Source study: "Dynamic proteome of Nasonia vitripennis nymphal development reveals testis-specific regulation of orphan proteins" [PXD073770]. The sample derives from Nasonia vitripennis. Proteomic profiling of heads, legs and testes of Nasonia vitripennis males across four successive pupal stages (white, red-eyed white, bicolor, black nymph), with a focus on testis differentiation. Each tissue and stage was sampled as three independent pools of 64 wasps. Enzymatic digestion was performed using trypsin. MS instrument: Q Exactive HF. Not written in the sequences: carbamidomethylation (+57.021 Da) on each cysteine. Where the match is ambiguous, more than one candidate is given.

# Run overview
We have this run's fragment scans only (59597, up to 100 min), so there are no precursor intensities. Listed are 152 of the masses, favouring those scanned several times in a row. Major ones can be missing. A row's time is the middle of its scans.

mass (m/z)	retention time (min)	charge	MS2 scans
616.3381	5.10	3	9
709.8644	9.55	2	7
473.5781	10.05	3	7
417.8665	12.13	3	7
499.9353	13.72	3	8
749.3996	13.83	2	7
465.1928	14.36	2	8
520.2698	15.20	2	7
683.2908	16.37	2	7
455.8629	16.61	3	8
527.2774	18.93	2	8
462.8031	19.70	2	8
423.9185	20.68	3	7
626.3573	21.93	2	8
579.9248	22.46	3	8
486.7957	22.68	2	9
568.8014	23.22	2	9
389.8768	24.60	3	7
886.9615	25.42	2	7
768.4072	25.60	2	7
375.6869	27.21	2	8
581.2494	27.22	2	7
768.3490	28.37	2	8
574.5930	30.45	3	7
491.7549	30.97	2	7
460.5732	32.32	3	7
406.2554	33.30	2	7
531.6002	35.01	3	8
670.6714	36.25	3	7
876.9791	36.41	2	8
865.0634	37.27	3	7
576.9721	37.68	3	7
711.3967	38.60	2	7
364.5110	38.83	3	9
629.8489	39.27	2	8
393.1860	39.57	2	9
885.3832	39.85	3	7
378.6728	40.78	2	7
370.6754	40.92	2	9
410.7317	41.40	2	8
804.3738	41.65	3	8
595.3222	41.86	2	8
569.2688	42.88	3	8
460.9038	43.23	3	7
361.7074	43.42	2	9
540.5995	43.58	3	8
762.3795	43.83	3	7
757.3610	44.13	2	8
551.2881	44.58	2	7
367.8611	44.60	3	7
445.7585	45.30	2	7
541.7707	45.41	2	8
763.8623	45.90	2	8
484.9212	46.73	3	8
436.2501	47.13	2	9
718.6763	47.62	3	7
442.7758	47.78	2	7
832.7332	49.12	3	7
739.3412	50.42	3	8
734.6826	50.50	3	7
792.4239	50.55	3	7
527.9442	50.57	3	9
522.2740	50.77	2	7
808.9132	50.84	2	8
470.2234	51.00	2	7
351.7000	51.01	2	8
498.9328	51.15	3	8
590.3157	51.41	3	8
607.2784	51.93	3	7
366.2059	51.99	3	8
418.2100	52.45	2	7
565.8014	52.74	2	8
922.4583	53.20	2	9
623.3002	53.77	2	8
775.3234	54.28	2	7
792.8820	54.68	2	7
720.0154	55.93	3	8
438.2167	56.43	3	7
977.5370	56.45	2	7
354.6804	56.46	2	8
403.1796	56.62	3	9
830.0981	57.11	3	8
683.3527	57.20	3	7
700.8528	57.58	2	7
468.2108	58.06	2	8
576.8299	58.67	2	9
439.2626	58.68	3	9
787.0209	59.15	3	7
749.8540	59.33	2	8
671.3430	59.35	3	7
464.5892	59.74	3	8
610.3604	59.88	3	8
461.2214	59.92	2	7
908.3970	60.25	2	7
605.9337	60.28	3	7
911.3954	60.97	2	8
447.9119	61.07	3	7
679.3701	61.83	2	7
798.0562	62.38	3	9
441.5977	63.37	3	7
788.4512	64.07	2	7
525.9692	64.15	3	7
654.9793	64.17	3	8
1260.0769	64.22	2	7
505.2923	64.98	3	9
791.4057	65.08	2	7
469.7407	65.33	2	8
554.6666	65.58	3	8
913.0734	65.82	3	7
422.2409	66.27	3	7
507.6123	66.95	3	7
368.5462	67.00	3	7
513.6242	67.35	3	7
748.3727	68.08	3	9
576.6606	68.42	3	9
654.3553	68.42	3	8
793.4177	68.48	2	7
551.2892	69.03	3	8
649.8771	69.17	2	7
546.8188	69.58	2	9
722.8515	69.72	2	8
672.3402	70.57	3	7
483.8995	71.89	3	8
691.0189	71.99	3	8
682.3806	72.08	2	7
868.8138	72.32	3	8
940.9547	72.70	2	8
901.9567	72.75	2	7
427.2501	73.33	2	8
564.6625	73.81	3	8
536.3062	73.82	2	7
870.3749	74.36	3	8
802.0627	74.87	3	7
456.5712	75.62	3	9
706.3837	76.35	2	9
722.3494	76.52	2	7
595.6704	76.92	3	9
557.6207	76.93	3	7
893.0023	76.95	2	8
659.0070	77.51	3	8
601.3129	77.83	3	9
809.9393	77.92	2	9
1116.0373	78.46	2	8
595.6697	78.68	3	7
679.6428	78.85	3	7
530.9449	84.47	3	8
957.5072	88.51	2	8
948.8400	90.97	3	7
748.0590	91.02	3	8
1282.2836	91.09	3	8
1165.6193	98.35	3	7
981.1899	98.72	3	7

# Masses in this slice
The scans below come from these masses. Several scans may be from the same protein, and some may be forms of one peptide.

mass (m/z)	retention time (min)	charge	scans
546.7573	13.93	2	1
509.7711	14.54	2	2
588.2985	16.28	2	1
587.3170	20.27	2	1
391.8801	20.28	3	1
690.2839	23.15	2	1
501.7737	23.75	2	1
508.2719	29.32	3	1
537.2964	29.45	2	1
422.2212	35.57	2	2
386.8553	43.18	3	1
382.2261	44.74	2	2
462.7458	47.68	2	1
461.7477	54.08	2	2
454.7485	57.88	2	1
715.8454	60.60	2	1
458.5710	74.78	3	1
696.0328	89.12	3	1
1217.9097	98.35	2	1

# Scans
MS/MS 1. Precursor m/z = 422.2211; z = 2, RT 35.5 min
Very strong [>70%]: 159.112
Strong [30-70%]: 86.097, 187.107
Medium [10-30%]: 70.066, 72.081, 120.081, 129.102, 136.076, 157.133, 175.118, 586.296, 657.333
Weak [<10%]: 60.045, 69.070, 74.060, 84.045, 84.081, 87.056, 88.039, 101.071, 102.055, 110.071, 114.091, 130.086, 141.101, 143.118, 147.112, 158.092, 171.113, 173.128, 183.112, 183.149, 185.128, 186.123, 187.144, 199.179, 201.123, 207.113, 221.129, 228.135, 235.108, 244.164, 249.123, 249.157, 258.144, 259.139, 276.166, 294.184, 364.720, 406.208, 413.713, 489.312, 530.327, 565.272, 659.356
Best hit: SVAYFTR (confidence 85%) / something else (confidence 15%)
From: Clathrin heavy chain (100114717, A0A7M7LK07)
Ions assigned:
- 60.05: a1
- 72.08: V immonium
- 74.06: T immonium
- 120.08: F immonium
- 136.08: Y immonium
- 143.12: int VA-CO
- 158.09: y1-NH3
- 159.11: a2
- 171.11: int VA
- 175.12: y1
- 187.11: b2
- 207.11: int AY-CO
- 221.13: int FT-CO
- 235.11: int AY
- 249.12: int FT
- 258.14: b3
- 259.14: y2-NH3
- 276.17: y2
- 406.21: y3-NH3
- 586.30: y4
- 657.33: y5

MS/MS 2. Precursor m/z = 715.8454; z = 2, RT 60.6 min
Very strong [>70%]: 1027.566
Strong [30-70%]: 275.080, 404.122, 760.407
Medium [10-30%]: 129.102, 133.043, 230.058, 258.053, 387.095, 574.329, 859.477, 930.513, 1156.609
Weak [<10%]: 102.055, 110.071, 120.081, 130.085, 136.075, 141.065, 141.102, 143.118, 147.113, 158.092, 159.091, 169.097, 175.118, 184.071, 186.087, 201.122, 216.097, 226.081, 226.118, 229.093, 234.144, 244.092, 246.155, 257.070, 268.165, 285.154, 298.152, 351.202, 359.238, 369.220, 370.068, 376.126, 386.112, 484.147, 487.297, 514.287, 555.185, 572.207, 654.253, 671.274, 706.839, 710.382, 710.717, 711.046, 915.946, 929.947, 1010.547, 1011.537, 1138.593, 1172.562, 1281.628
Best hit: CNEPAVWSQLAR (confidence 99%)
From: Clathrin heavy chain (100114717, A0A7M7LK07)
Ions assigned:
- 102.06: E immonium
- 133.04: a1
- 141.10: int PA-CO
- 158.09: y1-NH3
- 159.09: W immonium
- 169.10: int PA
- 175.12: y1
- 216.10: int SQ
- 226.08: int NE-H2O
- 244.09: int NE
- 246.16: y2
- 257.07: b2-H2O
- 258.05: b2-NH3
- 268.17: int PAV
- 275.08: b2
- 359.24: y3
- 376.13: a3
- 386.11: b3-H2O
- 387.10: b3-NH3
- 404.12: b3
- 484.15: b4-NH3
- 487.30: y4
- 514.29: y9++
- 555.19: b5-NH3
- 572.21: b5
- 574.33: y5
- 654.25: b6-NH3
- 671.27: b6
- 706.84: p-H2O++
- 760.41: y6
- 859.48: y7
- 930.51: y8
- 1010.55: y9-NH3
- 1027.57: y9
- 1138.59: y10-H2O
- 1156.61: y10

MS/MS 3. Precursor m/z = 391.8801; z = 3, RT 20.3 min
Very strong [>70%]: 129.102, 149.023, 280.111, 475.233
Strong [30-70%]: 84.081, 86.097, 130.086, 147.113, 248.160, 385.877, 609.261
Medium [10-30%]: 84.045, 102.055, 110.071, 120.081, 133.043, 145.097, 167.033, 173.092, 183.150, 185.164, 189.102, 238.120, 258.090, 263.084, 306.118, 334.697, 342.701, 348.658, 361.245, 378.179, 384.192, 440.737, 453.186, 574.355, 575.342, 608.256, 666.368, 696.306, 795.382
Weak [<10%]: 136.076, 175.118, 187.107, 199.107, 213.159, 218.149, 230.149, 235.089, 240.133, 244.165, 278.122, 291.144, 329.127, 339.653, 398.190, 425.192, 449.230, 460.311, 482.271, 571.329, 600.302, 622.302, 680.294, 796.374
Best hit: EGHFKDVITK (confidence 99%)
From: Clathrin heavy chain (100114717, A0A7M7LK07)
Ions assigned:
- 84.05: E-H2O immonium
- 84.08: K-NH3 immonium
- 86.10: L/I immonium
- 102.06: a1
- 110.07: H immonium
- 120.08: F immonium
- 129.10: y1-H2O
- 130.09: y1-NH3
- 147.11: y1
- 230.15: y2-H2O
- 248.16: y2
- 291.14: b5-H2O++
- 306.12: b3-H2O
- 348.66: b6-H2O++
- 361.25: y3
- 385.88: p-H2O+++
- 398.19: b7-H2O++
- 453.19: b4-H2O
- 460.31: y4
- 575.34: y5
- 696.31: b6-H2O
- 795.38: b7-H2O

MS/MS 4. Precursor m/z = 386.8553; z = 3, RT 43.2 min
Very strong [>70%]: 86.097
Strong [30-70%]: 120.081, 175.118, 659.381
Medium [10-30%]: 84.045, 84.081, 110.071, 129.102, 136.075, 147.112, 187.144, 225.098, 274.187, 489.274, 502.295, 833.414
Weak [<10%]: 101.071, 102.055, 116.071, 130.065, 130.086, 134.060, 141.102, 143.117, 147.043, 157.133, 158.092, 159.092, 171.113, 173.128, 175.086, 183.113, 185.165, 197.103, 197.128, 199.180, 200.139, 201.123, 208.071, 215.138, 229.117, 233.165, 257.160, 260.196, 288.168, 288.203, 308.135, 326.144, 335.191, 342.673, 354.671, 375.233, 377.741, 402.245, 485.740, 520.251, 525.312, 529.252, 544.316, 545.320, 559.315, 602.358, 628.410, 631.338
Best hit: TSHW[Oxidation]EDLVR (confidence 90%)
From: Clathrin heavy chain (100114717, A0A7M7LK07)
Ions assigned:
- 84.05: E-H2O immonium
- 86.10: L/I immonium
- 102.06: E immonium
- 110.07: H immonium
- 158.09: y1-NH3
- 159.09: W immonium
- 175.12: y1
- 197.10: int SH-CO
- 201.12: int DL-CO
- 225.10: int SH
- 229.12: int DL
- 257.16: y2-NH3
- 274.19: y2
- 308.14: b3-H2O
- 326.14: b3
- 485.74: y7++
- 502.30: y4
- 520.25: y8-H2O++
- 529.25: y8++
- 631.34: y5
- 833.41: y6

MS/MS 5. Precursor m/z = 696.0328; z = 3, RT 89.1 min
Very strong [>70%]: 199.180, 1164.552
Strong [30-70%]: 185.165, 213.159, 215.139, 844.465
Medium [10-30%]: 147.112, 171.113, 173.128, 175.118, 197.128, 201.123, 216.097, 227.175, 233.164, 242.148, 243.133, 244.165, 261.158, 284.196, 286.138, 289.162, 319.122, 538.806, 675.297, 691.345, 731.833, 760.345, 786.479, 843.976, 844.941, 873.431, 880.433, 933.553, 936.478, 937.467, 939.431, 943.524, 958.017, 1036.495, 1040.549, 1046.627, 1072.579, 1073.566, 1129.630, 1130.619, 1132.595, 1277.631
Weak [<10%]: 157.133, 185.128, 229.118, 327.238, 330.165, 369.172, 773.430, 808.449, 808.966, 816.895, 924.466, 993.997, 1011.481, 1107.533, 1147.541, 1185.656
Best hit: VLLEAMDELEVAFSHALAK (confidence 90%)
From: Acetyl-CoA carboxylase (A0A7M7QP62)
Ions assigned:
- 147.11: y1
- 185.17: a2
- 201.12: y2-NH3
- 213.16: b2
- 773.43: y7
- 844.47: y8
- 937.47: y17++
- 943.52: y9
- 994.00: y18++
- 1072.58: y10
- 1185.66: y11

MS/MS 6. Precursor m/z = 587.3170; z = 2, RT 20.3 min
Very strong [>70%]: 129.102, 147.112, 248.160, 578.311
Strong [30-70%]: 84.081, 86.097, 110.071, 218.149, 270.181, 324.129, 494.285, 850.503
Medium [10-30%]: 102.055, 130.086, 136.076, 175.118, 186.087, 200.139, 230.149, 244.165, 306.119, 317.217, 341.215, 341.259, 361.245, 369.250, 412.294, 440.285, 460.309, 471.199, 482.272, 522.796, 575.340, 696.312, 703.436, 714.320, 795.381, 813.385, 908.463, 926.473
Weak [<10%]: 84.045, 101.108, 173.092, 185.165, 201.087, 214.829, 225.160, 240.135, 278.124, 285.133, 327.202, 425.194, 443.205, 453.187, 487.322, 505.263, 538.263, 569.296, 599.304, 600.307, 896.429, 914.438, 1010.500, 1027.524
Same neutral mass as scan 3, in a different charge state and at about the same time. Recurring here: that scan's y1, y2, y3, y4 and y5.
Best hit: EGHFKDVITK (confidence 99%)
From: Clathrin heavy chain (100114717, A0A7M7LK07)
Ions assigned:
- 84.05: E-H2O immonium
- 84.08: K-NH3 immonium
- 86.10: L/I immonium
- 101.11: K immonium
- 102.06: a1
- 110.07: H immonium
- 129.10: y1-H2O
- 130.09: y1-NH3
- 147.11: y1
- 230.15: y2-H2O
- 248.16: y2
- 285.13: int HF
- 306.12: b3-H2O
- 324.13: b3
- 361.25: y3
- 443.21: a4
- 453.19: b4-H2O
- 460.31: y4
- 471.20: b4
- 494.29: y8++
- 505.26: b9-H2O++
- 522.80: y9++
- 575.34: y5
- 578.31: p-H2O++
- 696.31: b6-H2O
- 703.44: y6
- 714.32: b6
- 795.38: b7-H2O
- 813.39: b7
- 850.50: y7
- 908.46: b8-H2O
- 926.47: b8
- 1010.50: b9-NH3
- 1027.52: b9

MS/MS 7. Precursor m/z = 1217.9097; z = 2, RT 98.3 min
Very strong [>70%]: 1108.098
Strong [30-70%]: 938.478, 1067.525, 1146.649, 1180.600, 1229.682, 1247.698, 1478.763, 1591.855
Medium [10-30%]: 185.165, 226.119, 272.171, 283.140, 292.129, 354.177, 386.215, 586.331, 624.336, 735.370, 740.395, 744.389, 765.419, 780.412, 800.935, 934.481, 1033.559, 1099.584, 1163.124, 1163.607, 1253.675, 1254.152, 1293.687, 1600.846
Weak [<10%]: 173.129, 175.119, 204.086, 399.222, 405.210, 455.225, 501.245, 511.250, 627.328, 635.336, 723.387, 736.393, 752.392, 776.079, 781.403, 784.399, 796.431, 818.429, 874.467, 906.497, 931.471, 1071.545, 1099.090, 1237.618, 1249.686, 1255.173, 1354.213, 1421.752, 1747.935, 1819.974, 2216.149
Best hit: unassigned

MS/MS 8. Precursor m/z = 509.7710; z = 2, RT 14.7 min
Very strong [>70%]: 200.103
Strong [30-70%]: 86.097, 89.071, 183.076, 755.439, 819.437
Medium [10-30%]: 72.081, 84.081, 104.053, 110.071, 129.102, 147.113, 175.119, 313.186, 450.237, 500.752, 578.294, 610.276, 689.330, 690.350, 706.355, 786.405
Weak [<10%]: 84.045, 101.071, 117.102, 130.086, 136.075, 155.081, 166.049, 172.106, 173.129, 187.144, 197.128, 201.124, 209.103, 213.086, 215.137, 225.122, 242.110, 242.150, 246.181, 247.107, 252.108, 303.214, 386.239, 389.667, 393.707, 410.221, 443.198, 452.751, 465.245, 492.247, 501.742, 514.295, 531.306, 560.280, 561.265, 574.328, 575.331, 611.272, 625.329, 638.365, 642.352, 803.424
Best hit: AQLQQGM[Oxidation]VK (confidence 99%)
From: Clathrin heavy chain (100114717, A0A7M7LK07)
Ions assigned:
- 72.08: V immonium
- 84.05: Q-NH3 immonium
- 84.08: K-NH3 immonium
- 86.10: L/I immonium
- 101.07: Q immonium
- 104.05: M immonium
- 129.10: y1-H2O
- 130.09: y1-NH3
- 147.11: y1
- 172.11: a2
- 183.08: b2-NH3
- 200.10: b2
- 242.15: int QL
- 246.18: y2
- 313.19: b3
- 386.24: y4-CH4SO
- 410.22: y7++
- 450.24: y4
- 514.30: y5-CH4SO
- 561.27: y5-NH3
- 578.29: y5
- 642.35: y6-CH4SO
- 689.33: y6-NH3
- 706.36: y6
- 755.44: y7-CH4SO
- 819.44: y7

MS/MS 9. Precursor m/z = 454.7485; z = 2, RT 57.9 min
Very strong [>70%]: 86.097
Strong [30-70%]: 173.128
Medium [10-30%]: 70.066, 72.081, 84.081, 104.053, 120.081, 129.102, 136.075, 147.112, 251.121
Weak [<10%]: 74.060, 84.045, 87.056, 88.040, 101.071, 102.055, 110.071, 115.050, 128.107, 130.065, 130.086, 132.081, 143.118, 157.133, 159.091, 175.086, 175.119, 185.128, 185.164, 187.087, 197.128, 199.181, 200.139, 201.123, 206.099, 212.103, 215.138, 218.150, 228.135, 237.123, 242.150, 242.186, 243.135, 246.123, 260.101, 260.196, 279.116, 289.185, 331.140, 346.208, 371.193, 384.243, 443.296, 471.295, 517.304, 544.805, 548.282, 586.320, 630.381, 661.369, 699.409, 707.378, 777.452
Best hit: MFLQELK (confidence 95%)
From: Arp2/3 complex 34 kDa subunit (A0A7M6UVK4)
Ions assigned:
- 84.05: E-H2O immonium
- 84.08: K-NH3 immonium
- 86.10: L/I immonium
- 101.07: Q immonium
- 102.06: E immonium
- 104.05: M immonium
- 120.08: F immonium
- 129.10: y1-H2O
- 130.09: y1-NH3
- 147.11: y1
- 242.19: y2-H2O
- 251.12: a2
- 260.20: y2
- 279.12: b2
- 371.19: int LQE
- 517.30: y4
- 630.38: y5
- 777.45: y6

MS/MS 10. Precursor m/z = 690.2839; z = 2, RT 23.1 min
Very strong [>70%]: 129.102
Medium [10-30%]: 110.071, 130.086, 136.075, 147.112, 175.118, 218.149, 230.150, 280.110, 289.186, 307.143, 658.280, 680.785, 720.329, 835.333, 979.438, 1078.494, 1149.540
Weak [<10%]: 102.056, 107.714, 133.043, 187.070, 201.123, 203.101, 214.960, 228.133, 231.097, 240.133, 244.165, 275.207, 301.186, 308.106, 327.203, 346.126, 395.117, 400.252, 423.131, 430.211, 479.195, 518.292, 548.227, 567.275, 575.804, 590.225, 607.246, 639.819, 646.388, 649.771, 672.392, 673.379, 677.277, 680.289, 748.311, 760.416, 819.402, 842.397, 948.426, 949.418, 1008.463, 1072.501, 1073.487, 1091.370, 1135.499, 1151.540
Best hit: CFDDKM[Oxidation]YDAAK (confidence 99%)
From: Clathrin heavy chain (100114717, A0A7M7LK07)
Ions assigned:
- 129.10: y1-H2O
- 130.09: y1-NH3
- 133.04: a1
- 136.08: Y immonium
- 147.11: y1
- 201.12: y2-NH3
- 218.15: y2
- 280.11: a2
- 289.19: y3
- 308.11: b2
- 423.13: b3
- 567.28: y5
- 658.28: p-CH4SO++
- 842.40: y7
- 1008.46: y9-CH4SO
- 1091.37: b8
Probably co-isolated: TKAVCVLQGDCK [z=2] - b2 230.15, b3 301.19, y2 307.14, b4 400.25, y5 607.25, y6 720.33, y7 819.40, y9 1078.49, y10 1149.54

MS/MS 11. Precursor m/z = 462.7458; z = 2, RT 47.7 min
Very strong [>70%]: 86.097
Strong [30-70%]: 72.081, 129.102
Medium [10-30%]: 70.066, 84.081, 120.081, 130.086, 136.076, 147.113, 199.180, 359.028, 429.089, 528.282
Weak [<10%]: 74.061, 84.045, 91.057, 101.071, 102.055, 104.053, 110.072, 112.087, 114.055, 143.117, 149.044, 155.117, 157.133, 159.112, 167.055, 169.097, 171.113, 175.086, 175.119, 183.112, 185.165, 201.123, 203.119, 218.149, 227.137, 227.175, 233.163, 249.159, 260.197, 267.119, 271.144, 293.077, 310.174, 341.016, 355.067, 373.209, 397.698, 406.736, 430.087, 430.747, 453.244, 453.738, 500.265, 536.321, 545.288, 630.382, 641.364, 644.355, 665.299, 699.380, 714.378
Against scan 9, the neutral mass is about 15.99 Da heavier. Shared peaks include that scan's y1, y2 and y5.
Best hit: M[Oxidation]FLQELK (confidence 95%)
From: Arp2/3 complex 34 kDa subunit (A0A7M6UVK4)
Ions assigned:
- 84.05: E-H2O immonium
- 84.08: K-NH3 immonium
- 86.10: L/I immonium
- 101.07: Q immonium
- 102.06: E immonium
- 104.05: M immonium
- 120.08: F immonium
- 129.10: y1-H2O
- 130.09: y1-NH3
- 147.11: y1
- 260.20: y2
- 267.12: a2
- 430.75: p-CH4SO++
- 453.74: p-H2O++
- 500.27: y4-NH3
- 630.38: y5
- 665.30: b5
- 714.38: b6-CH4SO

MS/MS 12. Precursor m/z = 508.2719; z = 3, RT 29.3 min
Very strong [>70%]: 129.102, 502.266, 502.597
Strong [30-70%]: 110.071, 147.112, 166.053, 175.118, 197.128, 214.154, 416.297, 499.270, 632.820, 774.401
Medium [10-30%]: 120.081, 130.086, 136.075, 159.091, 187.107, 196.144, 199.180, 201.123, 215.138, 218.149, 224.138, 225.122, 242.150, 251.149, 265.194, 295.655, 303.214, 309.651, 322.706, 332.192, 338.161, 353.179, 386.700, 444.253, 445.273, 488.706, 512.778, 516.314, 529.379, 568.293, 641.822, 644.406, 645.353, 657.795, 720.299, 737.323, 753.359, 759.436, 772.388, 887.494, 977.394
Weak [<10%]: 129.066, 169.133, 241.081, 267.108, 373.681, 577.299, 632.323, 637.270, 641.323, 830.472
Best hit: QLQEHGADDLLKR (confidence 99%)
From: Arp2/3 complex 34 kDa subunit (A0A7M6UVK4)
Ions assigned:
- 110.07: H immonium
- 129.07: int GA
- 175.12: y1
- 214.15: a2
- 224.14: b2-H2O
- 225.12: b2-NH3
- 242.15: b2
- 265.19: y4++
- 267.11: int EH
- 303.21: y2
- 309.65: b5-H2O++
- 322.71: y5++
- 338.16: b6-H2O++
- 353.18: b3-NH3
- 373.68: b7-H2O++
- 416.30: y3
- 444.25: y8++
- 488.71: b9-H2O++
- 502.27: p-H2O+++
- 502.60: p-NH3+++
- 512.78: y9++
- 529.38: y4
- 568.29: y10-H2O++
- 577.30: y10++
- 632.32: y11-H2O++
- 632.82: y11-NH3++
- 641.32: y11++
- 641.82: y11++ iso1
- 644.41: y5
- 759.44: y6
- 830.47: y7
- 887.49: y8
- 977.39: b9-NH3

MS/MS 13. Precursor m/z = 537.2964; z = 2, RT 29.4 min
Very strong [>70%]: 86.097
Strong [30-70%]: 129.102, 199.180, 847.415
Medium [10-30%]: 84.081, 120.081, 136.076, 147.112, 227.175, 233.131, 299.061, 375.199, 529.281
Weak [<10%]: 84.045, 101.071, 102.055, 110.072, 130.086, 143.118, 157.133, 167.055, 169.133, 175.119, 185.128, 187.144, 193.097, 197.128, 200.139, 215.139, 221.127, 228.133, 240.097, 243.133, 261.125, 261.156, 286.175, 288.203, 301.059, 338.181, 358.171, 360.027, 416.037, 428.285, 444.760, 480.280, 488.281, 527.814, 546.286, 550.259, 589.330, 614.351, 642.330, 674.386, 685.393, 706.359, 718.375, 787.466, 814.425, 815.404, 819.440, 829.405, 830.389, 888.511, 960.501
Best hit: IIEETLNNK (confidence 99%)
From: Arp2/3 complex 34 kDa subunit (A0A7M6UVK4)
Ions assigned:
- 84.05: E-H2O immonium
- 84.08: K-NH3 immonium
- 86.10: L/I immonium
- 102.06: E immonium
- 129.10: y1-H2O
- 130.09: y1-NH3
- 147.11: y1
- 187.14: int TL-CO
- 197.13: int TL-H2O
- 199.18: a2
- 200.14: int LN-CO
- 215.14: int TL
- 227.18: b2
- 228.13: int LN
- 243.13: int IE
- 261.16: y2
- 358.17: y3-NH3
- 375.20: y3
- 488.28: y4
- 589.33: y5
- 718.38: y6
- 829.41: y7-H2O
- 830.39: y7-NH3
- 847.42: y7
- 960.50: y8

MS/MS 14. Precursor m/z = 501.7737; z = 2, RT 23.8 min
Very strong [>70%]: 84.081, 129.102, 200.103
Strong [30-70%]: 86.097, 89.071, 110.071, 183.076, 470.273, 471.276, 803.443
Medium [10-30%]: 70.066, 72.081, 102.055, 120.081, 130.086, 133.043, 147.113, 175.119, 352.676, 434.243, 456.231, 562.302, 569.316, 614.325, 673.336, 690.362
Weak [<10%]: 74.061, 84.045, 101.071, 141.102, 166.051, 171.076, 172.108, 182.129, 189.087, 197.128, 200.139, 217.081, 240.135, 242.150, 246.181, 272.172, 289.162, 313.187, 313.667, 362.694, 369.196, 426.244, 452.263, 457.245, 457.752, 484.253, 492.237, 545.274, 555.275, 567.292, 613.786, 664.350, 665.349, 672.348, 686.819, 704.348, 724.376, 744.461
Against scan 8, this peptide measures about 15.99 Da lighter. Recurring here: that scan's b2, b3, y1 and y2. Moved by the same mass: that scan's y4 to 434.24, y5 to 562.30, y6 to 690.36, y7 to 803.44.
Best hit: AQLQQGMVK (confidence 99%)
From: Clathrin heavy chain (100114717, A0A7M7LK07)
Ions assigned:
- 72.08: V immonium
- 84.05: Q-NH3 immonium
- 84.08: K-NH3 immonium
- 86.10: L/I immonium
- 101.07: Q immonium
- 129.10: y1-H2O
- 130.09: y1-NH3
- 147.11: y1
- 172.11: a2
- 183.08: b2-NH3
- 200.10: b2
- 246.18: y2
- 313.19: b3
- 434.24: y4
- 545.27: y5-NH3
- 562.30: y5
- 673.34: y6-NH3
- 690.36: y6
- 803.44: y7

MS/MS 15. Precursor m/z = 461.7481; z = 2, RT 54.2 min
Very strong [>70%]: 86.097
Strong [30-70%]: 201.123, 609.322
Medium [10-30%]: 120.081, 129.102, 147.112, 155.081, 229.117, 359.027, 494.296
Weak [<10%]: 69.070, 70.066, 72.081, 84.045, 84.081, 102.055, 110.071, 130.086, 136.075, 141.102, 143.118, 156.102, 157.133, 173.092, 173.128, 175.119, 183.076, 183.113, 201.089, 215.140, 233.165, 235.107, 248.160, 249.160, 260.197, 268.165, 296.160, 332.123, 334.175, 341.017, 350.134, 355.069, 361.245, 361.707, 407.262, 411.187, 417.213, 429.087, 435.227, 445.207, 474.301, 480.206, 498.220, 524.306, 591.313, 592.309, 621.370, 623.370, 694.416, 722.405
Best hit: EAIDSFIK (confidence 99%)
From: Clathrin heavy chain (100114717, A0A7M7LK07)
Ions assigned:
- 84.05: E-H2O immonium
- 84.08: K-NH3 immonium
- 86.10: L/I immonium
- 102.06: a1
- 120.08: F immonium
- 129.10: y1-H2O
- 130.09: y1-NH3
- 147.11: y1
- 173.09: a2
- 183.08: b2-H2O
- 201.09: b2
- 201.12: int ID-CO
- 229.12: int ID
- 235.11: int SF
- 260.20: y2
- 296.16: b3-H2O
- 332.12: int DSF-H2O
- 350.13: int DSF
- 361.71: y6++
- 407.26: y3
- 411.19: b4-H2O
- 494.30: y4
- 498.22: b5-H2O
- 591.31: y5-H2O
- 609.32: y5
- 722.41: y6

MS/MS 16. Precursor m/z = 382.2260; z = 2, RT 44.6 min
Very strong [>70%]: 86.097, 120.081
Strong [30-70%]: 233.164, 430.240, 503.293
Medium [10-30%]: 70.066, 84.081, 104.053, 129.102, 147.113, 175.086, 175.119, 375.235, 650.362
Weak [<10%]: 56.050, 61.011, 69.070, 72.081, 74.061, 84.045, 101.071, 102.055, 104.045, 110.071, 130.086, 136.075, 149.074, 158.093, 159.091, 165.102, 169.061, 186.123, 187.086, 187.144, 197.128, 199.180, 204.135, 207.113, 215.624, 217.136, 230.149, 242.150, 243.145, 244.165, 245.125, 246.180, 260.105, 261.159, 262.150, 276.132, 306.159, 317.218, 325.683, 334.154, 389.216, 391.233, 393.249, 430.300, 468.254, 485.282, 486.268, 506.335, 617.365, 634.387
Best hit: IFAVTGR (confidence 75%) / something else (confidence 25%)
From: Protein-lysine N-methyltransferase SMYD4 (A0A7M7LUJ6), if the peptide is right
Ions assigned:
- 72.08: V immonium
- 74.06: T immonium
- 86.10: L/I immonium
- 120.08: F immonium
- 158.09: y1-NH3
- 175.12: y1
- 233.16: a2
- 261.16: b2
- 325.68: y6++
- 485.28: y5-H2O
- 486.27: y5-NH3
- 503.29: y5
- 650.36: y6

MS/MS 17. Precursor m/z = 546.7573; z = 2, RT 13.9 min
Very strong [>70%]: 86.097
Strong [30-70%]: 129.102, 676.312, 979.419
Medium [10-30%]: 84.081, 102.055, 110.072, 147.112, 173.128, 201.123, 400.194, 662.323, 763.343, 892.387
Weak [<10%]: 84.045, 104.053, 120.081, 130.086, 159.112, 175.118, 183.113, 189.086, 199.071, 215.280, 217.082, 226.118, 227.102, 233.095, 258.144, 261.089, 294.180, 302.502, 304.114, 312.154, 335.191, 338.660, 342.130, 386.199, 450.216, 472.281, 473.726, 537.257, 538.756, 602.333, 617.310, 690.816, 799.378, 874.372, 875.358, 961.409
Best hit: ISESPEDTSK (confidence 99%)
From: Arp2/3 complex 34 kDa subunit (A0A7M6UVK4)
Ions assigned:
- 84.05: E-H2O immonium
- 84.08: K-NH3 immonium
- 86.10: L/I immonium
- 102.06: E immonium
- 129.10: y1-H2O
- 130.09: y1-NH3
- 147.11: y1
- 173.13: a2
- 183.11: b2-H2O
- 189.09: int TS
- 199.07: int SE-H2O
- 201.12: b2
- 217.08: int SE
- 227.10: int PE
- 304.11: int SES
- 312.15: b3-H2O
- 335.19: y3
- 338.66: y6++
- 342.13: int PED
- 450.22: y4
- 676.31: y6
- 763.34: y7
- 874.37: y8-H2O
- 875.36: y8-NH3
- 892.39: y8
- 961.41: y9-H2O
- 979.42: y9

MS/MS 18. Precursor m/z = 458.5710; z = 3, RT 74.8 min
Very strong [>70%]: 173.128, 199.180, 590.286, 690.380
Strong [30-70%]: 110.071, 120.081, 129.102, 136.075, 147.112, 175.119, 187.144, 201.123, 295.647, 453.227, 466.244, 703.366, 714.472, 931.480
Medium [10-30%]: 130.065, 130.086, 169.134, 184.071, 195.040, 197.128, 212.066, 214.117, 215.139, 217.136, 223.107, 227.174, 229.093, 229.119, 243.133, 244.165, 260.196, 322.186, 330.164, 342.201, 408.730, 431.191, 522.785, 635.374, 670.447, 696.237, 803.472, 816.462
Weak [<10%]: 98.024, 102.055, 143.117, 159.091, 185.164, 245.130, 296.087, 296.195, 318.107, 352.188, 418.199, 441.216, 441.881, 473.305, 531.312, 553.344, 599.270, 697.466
Best hit: NNTIDLIHMFR (confidence 99%)
From: Arp2/3 complex 34 kDa subunit (A0A7M6UVK4)
Ions assigned:
- 110.07: H immonium
- 120.08: F immonium
- 175.12: y1
- 187.14: int TI-CO
- 197.13: int TI-H2O
- 199.18: int LI-CO
- 201.12: int ID-CO
- 212.07: b2-NH3
- 215.14: int TI
- 227.17: int LI
- 229.09: b2
- 229.12: int ID
- 295.65: y4++
- 322.19: y2
- 330.16: int TID
- 342.20: int IDL
- 352.19: y5++
- 408.73: y6++
- 453.23: y3
- 466.24: y7++
- 522.79: y8++
- 590.29: y4
- 703.37: y5
- 931.48: y7

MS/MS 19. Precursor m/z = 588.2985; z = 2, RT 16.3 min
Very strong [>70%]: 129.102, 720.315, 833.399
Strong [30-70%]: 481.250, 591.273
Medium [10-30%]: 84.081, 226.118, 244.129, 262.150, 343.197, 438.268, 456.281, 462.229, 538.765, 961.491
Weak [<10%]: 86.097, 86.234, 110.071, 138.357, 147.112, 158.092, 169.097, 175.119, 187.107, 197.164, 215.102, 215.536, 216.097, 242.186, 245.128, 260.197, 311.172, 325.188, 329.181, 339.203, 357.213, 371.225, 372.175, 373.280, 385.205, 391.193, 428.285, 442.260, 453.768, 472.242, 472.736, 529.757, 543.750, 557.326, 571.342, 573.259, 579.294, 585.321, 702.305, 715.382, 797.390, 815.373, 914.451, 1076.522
Best hit: VDKLEEAESR (confidence 99%)
From: Clathrin heavy chain (100114717, A0A7M7LK07)
Ions assigned:
- 84.08: K-NH3 immonium
- 86.10: L/I immonium
- 158.09: y1-NH3
- 175.12: y1
- 187.11: a2
- 215.10: b2
- 242.19: int KL
- 244.13: int DK
- 262.15: y2
- 325.19: b3-H2O
- 343.20: b3
- 357.21: int DKL
- 372.18: int LEE
- 391.19: y3
- 428.29: a4
- 438.27: b4-H2O
- 456.28: b4
- 462.23: y4
- 472.24: y8-H2O++
- 472.74: y8-NH3++
- 481.25: y8++
- 529.76: y9-H2O++
- 538.77: y9++
- 557.33: a5
- 573.26: y5-H2O
- 579.29: p-H2O++
- 585.32: b5
- 591.27: y5
- 702.31: y6-H2O
- 720.32: y6
- 833.40: y7
- 914.45: b8
- 961.49: y8
- 1076.52: y9

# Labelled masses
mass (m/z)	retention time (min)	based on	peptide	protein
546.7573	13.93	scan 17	ISESPEDTSK	Arp2/3 complex 34 kDa subunit (A0A7M6UVK4)
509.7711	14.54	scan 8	AQLQQGM[Oxidation]VK	Clathrin heavy chain (A0A7M7LK07)
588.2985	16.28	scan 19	VDKLEEAESR	Clathrin heavy chain (A0A7M7LK07)
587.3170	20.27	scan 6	EGHFKDVITK	Clathrin heavy chain (A0A7M7LK07)
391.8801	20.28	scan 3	EGHFKDVITK	Clathrin heavy chain (A0A7M7LK07)
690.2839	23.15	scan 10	CFDDKM[Oxidation]YDAAK	Clathrin heavy chain (A0A7M7LK07)
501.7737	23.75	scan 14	AQLQQGMVK	Clathrin heavy chain (A0A7M7LK07)
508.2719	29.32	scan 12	QLQEHGADDLLKR	Arp2/3 complex 34 kDa subunit (A0A7M6UVK4)
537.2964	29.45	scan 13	IIEETLNNK	Arp2/3 complex 34 kDa subunit (A0A7M6UVK4)
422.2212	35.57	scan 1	SVAYFTR	Clathrin heavy chain (A0A7M7LK07)
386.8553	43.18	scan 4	TSHW[Oxidation]EDLVR	Clathrin heavy chain (A0A7M7LK07)
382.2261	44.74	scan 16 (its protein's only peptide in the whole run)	IFAVTGR (uncertain)	Protein-lysine N-methyltransferase SMYD4 (A0A7M7LUJ6), if the peptide is right (rests on one peptide)
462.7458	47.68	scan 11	M[Oxidation]FLQELK	Arp2/3 complex 34 kDa subunit (A0A7M6UVK4)
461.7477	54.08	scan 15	EAIDSFIK	Clathrin heavy chain (A0A7M7LK07)
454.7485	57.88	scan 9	MFLQELK	Arp2/3 complex 34 kDa subunit (A0A7M6UVK4)
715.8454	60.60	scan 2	CNEPAVWSQLAR	Clathrin heavy chain (A0A7M7LK07)
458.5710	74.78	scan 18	NNTIDLIHMFR	Arp2/3 complex 34 kDa subunit (A0A7M6UVK4)
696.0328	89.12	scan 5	VLLEAMDELEVAFSHALAK	Acetyl-CoA carboxylase (A0A7M7QP62)
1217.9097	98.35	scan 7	unknown	-

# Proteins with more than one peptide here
- Scans 1, 2, 3, 4, 6, 8, 10, 14, 15 and 19: 8 peptides of Clathrin heavy chain (100114717, A0A7M7LK07). These scans cover residues 1102-1130, 1147-1155, 1205-1215, 1388-1397, 1435-1441 and 1610-1619 of its 1680 residues.
- Scans 9, 11, 12, 13, 17 and 18: 5 peptides of Arp2/3 complex 34 kDa subunit (A0A7M6UVK4). These scans cover residues 10-18, 66-78, 135-144, 187-193 and 245-255 of its 308 residues.